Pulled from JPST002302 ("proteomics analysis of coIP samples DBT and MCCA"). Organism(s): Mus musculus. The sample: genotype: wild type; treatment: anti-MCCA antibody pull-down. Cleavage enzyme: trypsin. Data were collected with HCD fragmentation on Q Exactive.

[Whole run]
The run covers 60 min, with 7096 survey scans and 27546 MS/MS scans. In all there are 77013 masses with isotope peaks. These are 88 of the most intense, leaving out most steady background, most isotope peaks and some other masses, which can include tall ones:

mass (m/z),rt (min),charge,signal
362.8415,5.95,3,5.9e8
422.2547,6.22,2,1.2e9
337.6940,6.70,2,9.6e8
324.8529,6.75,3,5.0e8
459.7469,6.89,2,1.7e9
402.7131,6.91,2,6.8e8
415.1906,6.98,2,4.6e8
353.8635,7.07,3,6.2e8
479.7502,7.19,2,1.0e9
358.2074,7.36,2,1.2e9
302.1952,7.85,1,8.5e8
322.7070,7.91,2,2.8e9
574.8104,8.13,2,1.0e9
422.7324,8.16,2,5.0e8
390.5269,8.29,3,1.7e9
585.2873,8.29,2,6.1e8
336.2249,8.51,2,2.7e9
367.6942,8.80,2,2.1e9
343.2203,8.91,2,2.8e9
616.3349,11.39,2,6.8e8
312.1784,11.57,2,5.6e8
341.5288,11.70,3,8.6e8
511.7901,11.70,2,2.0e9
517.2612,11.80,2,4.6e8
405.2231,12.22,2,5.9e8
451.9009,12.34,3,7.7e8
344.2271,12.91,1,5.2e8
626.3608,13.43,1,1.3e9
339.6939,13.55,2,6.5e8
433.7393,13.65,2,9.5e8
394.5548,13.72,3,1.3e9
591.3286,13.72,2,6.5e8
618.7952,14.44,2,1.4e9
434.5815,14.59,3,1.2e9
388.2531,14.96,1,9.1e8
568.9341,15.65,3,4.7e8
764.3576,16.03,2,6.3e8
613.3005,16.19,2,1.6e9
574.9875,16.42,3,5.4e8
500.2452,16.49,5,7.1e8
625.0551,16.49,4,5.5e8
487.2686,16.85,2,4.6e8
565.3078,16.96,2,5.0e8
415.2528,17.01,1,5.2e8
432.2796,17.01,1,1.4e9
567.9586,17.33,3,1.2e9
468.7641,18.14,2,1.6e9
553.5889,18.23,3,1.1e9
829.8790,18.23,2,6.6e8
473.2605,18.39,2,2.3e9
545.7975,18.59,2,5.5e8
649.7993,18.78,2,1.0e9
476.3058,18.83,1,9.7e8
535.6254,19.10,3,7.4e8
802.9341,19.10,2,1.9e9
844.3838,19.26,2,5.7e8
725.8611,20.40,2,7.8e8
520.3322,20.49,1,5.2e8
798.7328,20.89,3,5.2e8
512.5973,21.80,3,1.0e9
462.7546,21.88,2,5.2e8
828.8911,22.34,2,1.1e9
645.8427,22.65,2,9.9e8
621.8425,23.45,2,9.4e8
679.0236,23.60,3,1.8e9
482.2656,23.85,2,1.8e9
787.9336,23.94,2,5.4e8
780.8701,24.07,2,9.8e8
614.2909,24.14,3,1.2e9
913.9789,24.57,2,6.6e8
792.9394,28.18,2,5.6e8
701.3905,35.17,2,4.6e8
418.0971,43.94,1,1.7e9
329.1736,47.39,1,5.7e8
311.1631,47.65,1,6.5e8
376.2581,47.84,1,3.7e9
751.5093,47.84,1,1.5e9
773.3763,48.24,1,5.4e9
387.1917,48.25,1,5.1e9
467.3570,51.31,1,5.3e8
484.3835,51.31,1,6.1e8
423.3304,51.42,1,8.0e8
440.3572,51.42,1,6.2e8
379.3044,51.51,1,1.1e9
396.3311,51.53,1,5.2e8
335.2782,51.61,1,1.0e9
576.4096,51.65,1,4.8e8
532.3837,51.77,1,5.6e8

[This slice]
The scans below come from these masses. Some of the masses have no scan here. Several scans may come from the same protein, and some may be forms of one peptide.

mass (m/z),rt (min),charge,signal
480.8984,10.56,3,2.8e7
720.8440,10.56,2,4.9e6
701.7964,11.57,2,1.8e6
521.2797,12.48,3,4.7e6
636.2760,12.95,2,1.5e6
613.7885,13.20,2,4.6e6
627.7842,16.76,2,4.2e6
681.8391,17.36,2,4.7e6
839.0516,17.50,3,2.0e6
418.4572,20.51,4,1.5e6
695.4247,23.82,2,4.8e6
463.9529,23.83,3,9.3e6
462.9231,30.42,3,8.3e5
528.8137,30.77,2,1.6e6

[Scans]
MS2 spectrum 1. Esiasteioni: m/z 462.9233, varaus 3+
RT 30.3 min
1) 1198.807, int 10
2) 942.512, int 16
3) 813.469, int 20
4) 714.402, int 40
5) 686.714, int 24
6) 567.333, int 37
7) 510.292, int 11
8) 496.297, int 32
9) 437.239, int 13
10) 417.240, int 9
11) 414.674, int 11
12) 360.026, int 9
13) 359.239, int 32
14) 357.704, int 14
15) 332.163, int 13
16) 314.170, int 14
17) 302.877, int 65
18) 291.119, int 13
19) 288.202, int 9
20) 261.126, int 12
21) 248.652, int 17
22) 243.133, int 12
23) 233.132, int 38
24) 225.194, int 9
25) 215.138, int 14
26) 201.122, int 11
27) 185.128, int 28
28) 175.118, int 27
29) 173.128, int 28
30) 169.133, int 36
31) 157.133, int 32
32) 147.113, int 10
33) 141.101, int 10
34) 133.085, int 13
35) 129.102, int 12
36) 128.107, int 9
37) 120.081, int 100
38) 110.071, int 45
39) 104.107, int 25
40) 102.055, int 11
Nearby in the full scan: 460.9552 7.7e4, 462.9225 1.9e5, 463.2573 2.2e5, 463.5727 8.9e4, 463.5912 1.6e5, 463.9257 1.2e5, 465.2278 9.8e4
Identified fragments:
175.118,y_1
288.202,y_2
359.239,y_3
496.297,y_4
248.652,y_4^2+
567.333,y_5
714.402,y_6
357.704,y_6^2+
813.469,y_7
942.512,y_8
261.126,b_2
332.163,b_3
510.292,b_5-64
233.132,a_2
157.133,internal LA-28
185.128,internal LA
215.138,internal LE-28
243.133,internal LE
314.170,internal ALE
102.055,immonium E
110.071,immonium H
120.081,immonium F
Interpretation: M[+15.9949]LALEVFAHALR
Conf.: very high, 99%
Source protein: Heat shock 70 kDa protein 12B (Hspa12b, Q9CZJ2)

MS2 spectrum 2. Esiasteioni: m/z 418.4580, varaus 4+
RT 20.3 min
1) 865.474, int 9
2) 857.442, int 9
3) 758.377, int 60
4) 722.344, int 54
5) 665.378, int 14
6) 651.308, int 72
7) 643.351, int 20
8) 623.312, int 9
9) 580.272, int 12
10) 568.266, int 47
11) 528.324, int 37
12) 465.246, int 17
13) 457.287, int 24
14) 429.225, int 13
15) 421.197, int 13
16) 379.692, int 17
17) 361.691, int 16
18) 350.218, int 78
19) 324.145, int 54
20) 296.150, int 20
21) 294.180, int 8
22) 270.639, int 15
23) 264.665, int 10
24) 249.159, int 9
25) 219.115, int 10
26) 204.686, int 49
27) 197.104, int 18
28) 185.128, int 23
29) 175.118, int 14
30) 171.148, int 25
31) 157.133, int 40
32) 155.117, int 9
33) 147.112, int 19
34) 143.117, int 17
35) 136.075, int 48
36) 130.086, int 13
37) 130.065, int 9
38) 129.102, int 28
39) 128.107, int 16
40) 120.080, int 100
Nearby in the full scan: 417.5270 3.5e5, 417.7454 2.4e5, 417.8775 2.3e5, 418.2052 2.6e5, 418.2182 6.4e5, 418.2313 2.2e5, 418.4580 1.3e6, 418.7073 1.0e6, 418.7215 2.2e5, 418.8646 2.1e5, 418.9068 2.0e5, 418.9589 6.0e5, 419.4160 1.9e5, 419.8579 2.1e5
Identified fragments:
147.112,y_1
457.287,y_4
528.324,y_5
264.665,y_5^2+
643.351,y_6
758.377,y_7
379.692,y_7^2+
857.442,y_8
429.225,y_8^2+
324.145,b_2
421.197,b_3
568.266,b_4
129.102,y_1-18
130.086,y_1-17
296.150,a_2
120.080,immonium F
Interpretation: HWPFM[+15.9949]VVN[+0.9840]DAGRPK
Conf.: very high, 99%
Source protein: Heat shock cognate 71 kDa protein (Hspa8, P63017)

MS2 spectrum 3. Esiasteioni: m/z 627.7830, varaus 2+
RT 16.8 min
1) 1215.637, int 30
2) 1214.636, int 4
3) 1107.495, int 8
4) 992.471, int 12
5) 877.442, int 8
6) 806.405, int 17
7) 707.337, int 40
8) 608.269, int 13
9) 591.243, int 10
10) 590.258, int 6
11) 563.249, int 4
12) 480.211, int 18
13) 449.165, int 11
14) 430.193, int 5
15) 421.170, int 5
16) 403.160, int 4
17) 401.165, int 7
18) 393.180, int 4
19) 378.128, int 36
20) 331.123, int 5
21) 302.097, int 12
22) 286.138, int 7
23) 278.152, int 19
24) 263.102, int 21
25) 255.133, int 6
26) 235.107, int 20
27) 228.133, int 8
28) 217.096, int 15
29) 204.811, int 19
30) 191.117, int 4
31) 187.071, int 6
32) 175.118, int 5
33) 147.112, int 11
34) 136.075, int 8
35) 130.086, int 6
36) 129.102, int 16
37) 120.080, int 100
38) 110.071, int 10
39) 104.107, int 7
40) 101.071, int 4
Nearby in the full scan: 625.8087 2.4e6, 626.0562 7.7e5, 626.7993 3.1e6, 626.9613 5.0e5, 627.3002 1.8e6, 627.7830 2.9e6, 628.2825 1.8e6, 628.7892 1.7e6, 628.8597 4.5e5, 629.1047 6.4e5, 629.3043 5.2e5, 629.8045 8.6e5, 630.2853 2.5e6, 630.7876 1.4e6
Identified fragments:
147.112,y_1
278.152,y_2
393.180,y_3
480.211,y_4
608.269,y_5
707.337,y_6
806.405,y_7
877.442,y_8
992.471,y_9
1107.495,y_10
263.102,b_2
378.128,b_3
449.165,b_4
129.102,y_1-18
130.086,y_1-17
590.258,y_5-18
591.243,y_5-17
235.107,a_2
421.170,a_4
187.071,internal DA
228.133,internal VQ
286.138,internal DAV
302.097,internal DDA
331.123,internal QSD
401.165,internal DDAV
430.193,internal VQSD
101.071,immonium Q
120.080,immonium F
Interpretation: FDDAVVQSDMK
Conf.: high, 90%
Source protein: Heat shock cognate 71 kDa protein (Hspa8, P63017)

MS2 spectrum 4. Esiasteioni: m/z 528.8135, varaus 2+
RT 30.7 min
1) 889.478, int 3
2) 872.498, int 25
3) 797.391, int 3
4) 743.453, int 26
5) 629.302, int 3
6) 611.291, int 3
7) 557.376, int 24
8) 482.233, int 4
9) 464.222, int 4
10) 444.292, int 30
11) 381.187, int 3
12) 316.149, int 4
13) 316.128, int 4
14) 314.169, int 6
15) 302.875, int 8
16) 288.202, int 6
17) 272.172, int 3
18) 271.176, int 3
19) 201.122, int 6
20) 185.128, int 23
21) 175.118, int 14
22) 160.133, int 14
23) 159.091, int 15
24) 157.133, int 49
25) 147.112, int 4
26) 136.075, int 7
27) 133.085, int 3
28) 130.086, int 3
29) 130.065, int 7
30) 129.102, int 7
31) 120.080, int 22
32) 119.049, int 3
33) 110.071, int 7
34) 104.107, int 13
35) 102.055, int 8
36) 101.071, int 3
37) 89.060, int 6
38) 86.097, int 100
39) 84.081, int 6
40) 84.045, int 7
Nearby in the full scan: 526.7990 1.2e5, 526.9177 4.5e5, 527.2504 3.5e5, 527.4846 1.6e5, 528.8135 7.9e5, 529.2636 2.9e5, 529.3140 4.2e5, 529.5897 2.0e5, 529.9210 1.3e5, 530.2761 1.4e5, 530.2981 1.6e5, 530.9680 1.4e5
Identified fragments:
175.118,y_1
288.202,y_2
444.292,y_4
557.376,y_5
743.453,y_6
872.498,y_7
185.128,b_2
314.169,b_3
271.176,y_2-17
482.233,b_4-18
157.133,a_2
316.128,internal EW
84.045,immonium E-18
86.097,immonium L/I
102.055,immonium E
159.091,immonium W
Interpretation: ALEWLGVIR
Conf.: moderate, 75%

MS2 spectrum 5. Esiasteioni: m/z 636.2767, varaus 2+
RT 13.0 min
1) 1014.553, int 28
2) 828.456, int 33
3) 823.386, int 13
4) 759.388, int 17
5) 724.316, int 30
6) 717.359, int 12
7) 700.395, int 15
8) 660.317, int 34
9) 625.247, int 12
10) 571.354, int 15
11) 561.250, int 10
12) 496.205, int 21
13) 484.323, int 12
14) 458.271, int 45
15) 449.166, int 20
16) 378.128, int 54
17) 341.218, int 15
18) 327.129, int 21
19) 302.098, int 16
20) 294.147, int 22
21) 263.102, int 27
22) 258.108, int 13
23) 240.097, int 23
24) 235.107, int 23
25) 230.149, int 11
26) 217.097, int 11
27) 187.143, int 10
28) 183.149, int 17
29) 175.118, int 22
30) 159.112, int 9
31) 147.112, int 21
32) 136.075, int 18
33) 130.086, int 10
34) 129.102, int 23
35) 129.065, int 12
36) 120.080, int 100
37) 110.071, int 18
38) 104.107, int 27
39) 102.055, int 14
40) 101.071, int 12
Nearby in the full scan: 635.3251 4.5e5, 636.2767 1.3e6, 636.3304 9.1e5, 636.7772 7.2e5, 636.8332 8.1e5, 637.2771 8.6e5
Compared with scan 3, this peptide measures about 16.99 Da heavier. Shared peaks include scan 3's b_2, b_3, b_4 and y_1. Shifted by that mass: that scan's y_5 to 625.247, y_6 to 724.316, y_7 to 823.386.
Identified fragments:
147.112,y_1
294.147,y_2
496.205,y_4
625.247,y_5
724.316,y_6
823.386,y_7
263.102,b_2
378.128,b_3
449.166,b_4
129.102,y_1-18
130.086,y_1-17
230.149,y_2-64
561.250,y_5-64
660.317,y_6-64
759.388,y_7-64
235.107,a_2
302.098,internal DDA
120.080,immonium F
Interpretation: FDDAVVQ[+0.9840]SDM[+15.9949]K
Conf.: very high, 99%
Source protein: Heat shock cognate 71 kDa protein (Hspa8, P63017)

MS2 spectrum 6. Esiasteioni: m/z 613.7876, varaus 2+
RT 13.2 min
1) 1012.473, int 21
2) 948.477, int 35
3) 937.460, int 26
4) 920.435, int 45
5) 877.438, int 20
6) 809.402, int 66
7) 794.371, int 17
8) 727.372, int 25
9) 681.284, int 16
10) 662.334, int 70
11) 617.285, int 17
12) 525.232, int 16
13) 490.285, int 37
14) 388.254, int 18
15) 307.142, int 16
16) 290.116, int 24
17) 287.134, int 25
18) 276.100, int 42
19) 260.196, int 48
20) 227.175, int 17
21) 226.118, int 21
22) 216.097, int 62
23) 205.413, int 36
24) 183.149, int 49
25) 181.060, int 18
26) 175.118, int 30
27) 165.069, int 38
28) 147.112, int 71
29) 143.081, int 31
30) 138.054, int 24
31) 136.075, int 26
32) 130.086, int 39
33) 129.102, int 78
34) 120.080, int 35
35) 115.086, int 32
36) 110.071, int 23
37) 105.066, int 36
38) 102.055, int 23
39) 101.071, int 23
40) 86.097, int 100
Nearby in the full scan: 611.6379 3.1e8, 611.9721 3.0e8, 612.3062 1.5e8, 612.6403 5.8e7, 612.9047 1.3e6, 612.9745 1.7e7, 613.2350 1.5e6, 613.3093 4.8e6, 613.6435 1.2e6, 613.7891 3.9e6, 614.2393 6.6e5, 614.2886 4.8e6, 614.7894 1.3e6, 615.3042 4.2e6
Identified fragments:
147.112,y_1
260.196,y_2
490.285,y_4
662.334,y_6
809.402,y_7
937.460,y_8
143.081,b_2
290.116,b_3
129.102,y_1-18
130.086,y_1-17
920.435,y_8-17
226.118,b_3-64
115.086,a_2
276.100,internal M[+15.9949]Q
86.097,immonium L/I
101.071,immonium Q
102.055,immonium E
120.080,immonium F
Interpretation: AAM[+15.9949]QFGDTEIK
Conf.: very high, 99%
Source protein: Heat shock 70 kDa protein 12B (Hspa12b, Q9CZJ2)

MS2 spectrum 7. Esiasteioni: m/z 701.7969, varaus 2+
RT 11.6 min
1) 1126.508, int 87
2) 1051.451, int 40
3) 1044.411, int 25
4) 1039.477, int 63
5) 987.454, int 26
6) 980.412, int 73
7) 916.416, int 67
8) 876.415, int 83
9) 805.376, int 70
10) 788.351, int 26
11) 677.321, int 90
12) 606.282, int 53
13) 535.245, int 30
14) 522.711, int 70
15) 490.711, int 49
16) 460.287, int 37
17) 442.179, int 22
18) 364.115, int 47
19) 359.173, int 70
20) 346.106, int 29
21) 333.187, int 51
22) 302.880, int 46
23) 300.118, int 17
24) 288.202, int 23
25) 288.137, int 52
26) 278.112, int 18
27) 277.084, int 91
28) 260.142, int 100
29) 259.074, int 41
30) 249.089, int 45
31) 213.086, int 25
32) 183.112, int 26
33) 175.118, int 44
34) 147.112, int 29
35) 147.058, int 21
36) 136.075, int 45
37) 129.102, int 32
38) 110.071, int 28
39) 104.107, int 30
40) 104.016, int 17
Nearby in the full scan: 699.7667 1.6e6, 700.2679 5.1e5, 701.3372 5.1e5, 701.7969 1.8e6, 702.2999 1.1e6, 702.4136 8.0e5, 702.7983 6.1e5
Identified fragments:
175.118,y_1
333.187,y_3
535.245,y_5
606.282,y_6
677.321,y_7
805.376,y_8
876.415,y_9
1039.477,y_10
1126.508,y_11
277.084,b_2
364.115,b_3
788.351,y_8-17
213.086,b_2-64
259.074,b_2-18
300.118,b_3-64
346.106,b_3-18
249.089,a_2
136.075,immonium Y
Interpretation: M[+15.9949]ESYAQAASDASR
Conf.: very high, 99%
Source protein: Protein unc-45 homolog B (Unc45b, Q8CGY6)

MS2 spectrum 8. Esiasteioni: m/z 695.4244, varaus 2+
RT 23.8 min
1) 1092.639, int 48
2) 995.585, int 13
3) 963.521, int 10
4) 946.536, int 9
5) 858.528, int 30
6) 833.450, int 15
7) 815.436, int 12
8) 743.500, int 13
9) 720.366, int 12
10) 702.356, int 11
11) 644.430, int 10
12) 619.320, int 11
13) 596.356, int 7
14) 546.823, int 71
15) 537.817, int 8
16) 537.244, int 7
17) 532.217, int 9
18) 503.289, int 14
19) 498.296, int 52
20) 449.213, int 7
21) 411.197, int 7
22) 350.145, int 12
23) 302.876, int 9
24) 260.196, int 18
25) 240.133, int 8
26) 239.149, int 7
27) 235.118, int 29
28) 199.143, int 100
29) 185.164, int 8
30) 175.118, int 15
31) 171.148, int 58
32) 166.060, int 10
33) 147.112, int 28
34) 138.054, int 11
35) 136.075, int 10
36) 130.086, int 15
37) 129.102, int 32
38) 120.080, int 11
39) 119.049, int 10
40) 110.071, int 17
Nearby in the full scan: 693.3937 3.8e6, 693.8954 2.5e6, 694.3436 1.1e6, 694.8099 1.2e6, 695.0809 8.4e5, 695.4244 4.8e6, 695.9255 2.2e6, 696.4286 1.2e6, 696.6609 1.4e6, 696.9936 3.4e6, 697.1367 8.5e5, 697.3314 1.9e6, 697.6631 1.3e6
Identified fragments:
147.112,y_1
260.196,y_2
644.430,y_6
743.500,y_7
858.528,y_8
995.585,y_9
498.296,y_9^2+
1092.639,y_10
546.823,y_10^2+
596.356,y_11^2+
199.143,b_2
129.102,y_1-18
130.086,y_1-17
537.817,y_10-18^2+
171.148,a_2
235.118,internal PH
350.145,internal PHD
449.213,internal VPHD
619.320,internal PHDVGL
110.071,immonium H
Interpretation: VVVPHDVGLTILK
Conf.: very high, 99%
Source protein: Heat shock 70 kDa protein 12B (Hspa12b, Q9CZJ2)

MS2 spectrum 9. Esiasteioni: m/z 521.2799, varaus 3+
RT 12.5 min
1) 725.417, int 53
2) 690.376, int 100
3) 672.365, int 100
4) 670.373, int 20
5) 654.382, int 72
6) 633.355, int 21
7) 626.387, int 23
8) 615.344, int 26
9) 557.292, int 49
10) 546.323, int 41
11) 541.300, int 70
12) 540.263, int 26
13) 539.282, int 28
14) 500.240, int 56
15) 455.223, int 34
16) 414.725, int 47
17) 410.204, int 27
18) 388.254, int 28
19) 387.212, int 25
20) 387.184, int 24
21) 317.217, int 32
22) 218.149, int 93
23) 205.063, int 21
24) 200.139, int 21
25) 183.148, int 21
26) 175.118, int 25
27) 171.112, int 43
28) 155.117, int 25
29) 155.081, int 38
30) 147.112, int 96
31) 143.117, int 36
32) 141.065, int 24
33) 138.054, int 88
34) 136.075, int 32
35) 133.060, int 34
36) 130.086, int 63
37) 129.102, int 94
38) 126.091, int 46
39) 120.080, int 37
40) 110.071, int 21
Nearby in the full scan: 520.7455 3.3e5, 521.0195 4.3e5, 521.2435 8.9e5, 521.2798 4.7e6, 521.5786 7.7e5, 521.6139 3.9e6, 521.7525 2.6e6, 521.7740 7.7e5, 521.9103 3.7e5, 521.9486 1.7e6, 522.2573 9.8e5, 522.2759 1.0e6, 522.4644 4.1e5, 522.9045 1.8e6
Identified fragments:
147.112,y_1
218.149,y_2
317.217,y_3
388.254,y_4
546.323,y_6
633.355,y_7
690.376,y_8
171.112,b_1
541.300,b_5
654.382,b_6
725.417,b_7
129.102,y_1-18
130.086,y_1-17
200.139,y_2-18
615.344,y_7-18
672.365,y_8-18
410.204,y_9-18^2+
500.240,b_10-17^2+
143.117,a_1
626.387,a_6
205.063,internal M[+15.9949]G
Interpretation: [+42.0106]-KAEIGIAM[+15.9949]GSGTAVAK
Conf.: high, 90%
Source protein: Sarcoplasmic/endoplasmic reticulum calcium ATPase 1 (Atp2a1, Q8R429) (or a close relative)

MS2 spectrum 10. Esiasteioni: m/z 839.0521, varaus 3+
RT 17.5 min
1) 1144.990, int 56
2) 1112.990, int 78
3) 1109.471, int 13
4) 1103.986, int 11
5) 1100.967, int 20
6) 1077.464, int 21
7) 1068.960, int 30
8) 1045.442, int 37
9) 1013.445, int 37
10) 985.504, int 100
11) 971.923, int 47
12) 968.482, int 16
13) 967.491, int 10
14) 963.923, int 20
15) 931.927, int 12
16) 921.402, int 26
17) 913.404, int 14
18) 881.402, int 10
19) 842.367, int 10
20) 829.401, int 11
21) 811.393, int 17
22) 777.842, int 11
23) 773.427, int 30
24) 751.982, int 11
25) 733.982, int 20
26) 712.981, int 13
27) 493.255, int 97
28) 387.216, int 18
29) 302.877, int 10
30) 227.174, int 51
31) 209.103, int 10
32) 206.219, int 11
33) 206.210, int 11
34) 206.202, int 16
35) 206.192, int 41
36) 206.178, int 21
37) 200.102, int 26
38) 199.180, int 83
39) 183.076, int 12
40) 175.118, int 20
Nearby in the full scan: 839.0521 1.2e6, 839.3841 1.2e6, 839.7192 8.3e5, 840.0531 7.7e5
Identified fragments:
175.118,y_1
773.427,y_6
387.216,y_6^2+
985.504,y_8
493.255,y_8^2+
777.842,y_12^2+
842.367,y_13^2+
921.402,y_15^2+
971.923,y_16^2+
1045.442,y_17^2+
1109.471,y_18^2+
1144.990,y_19^2+
227.174,b_2
967.491,y_8-18
968.482,y_8-17
1013.445,y_17-64^2+
1100.967,y_18-17^2+
1112.990,y_19-64^2+
199.180,a_2
200.102,internal AQ
Interpretation: ILAQM[+15.9949]TGTEYM[+31.9898]QDPDEEALRR
Conf.: high, 85%
Source protein: LIM domain-binding protein 3 (Ldb3, Q9JKS4)

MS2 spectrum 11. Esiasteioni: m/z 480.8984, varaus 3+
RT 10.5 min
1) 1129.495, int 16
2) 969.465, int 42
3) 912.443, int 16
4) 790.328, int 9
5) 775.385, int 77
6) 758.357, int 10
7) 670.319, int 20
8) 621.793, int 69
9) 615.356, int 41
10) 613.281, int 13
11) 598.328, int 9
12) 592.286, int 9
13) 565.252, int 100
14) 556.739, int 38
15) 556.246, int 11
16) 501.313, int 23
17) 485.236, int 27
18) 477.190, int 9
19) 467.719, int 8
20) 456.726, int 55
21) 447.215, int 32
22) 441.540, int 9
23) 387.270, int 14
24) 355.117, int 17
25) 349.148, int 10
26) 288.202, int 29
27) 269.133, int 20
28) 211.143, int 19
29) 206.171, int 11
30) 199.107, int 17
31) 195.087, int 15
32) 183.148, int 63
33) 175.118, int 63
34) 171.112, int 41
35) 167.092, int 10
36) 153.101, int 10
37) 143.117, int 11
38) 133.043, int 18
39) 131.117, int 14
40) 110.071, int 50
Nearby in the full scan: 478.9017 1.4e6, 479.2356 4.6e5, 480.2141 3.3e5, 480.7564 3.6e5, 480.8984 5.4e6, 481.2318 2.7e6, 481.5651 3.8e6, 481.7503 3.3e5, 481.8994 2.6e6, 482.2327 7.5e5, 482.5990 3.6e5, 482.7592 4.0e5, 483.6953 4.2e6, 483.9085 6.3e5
Identified fragments:
175.118,y_1
288.202,y_2
387.270,y_3
501.313,y_4
615.356,y_5
775.385,y_6
912.443,y_7
456.726,y_7^2+
969.465,y_8
485.236,y_8^2+
1129.495,y_9
565.252,y_9^2+
621.793,y_10^2+
670.319,y_11^2+
447.215,y_11^3+
199.107,b_2
598.328,y_5-17
758.357,y_6-17
556.739,y_9-17^2+
613.281,y_10-17^2+
171.112,a_2
167.092,internal GH-28
183.148,internal PL-28
195.087,internal GH
211.143,internal PL
355.117,internal C[+57.0215]GH
110.071,immonium H
133.043,immonium C(cam)
Interpretation: TPLC[+57.0215]GHC[+57.0215]NNVIR
Conf.: very high, 99%
Source protein: LIM domain-binding protein 3 (Ldb3, Q9JKS4)

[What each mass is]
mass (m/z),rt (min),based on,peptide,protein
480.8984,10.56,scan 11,TPLC[+57.0215]GHC[+57.0215]NNVIR,Ldb3
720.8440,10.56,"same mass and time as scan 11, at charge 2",TPLC[+57.0215]GHC[+57.0215]NNVIR,Ldb3
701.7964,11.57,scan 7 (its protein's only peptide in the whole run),M[+15.9949]ESYAQAASDASR,Unc45b (rests on one peptide)
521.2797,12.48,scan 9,[+42.0106]-KAEIGIAM[+15.9949]GSGTAVAK,Atp2a1 (or a close relative)
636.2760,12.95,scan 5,FDDAVVQ[+0.9840]SDM[+15.9949]K,Hspa8
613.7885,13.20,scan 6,AAM[+15.9949]QFGDTEIK,Hspa12b
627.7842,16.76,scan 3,FDDAVVQSDMK,Hspa8
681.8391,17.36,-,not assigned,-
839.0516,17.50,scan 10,ILAQM[+15.9949]TGTEYM[+31.9898]QDPDEEALRR,Ldb3
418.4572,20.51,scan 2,HWPFM[+15.9949]VVN[+0.9840]DAGRPK,Hspa8
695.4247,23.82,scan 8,VVVPHDVGLTILK,Hspa12b
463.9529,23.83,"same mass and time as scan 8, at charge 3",VVVPHDVGLTILK,Hspa12b
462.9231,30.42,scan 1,M[+15.9949]LALEVFAHALR,Hspa12b
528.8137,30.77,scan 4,ALEWLGVIR (uncertain),-

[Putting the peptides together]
- Scans 1, 6 and 8: 3 peptides of Heat shock 70 kDa protein 12B (Hspa12b, Q9CZJ2). These scans cover residues 167-178, 510-522 and 654-664 of its 685 residues.
- Scans 2, 3 and 5: 2 peptides of Heat shock cognate 71 kDa protein (Hspa8, P63017). These scans cover residues 78-102 of its 646 residues.
- Scans 10 and 11: 2 peptides of LIM domain-binding protein 3 (Ldb3, Q9JKS4). These scans cover residues 274-294 and 544-555 of its 723 residues.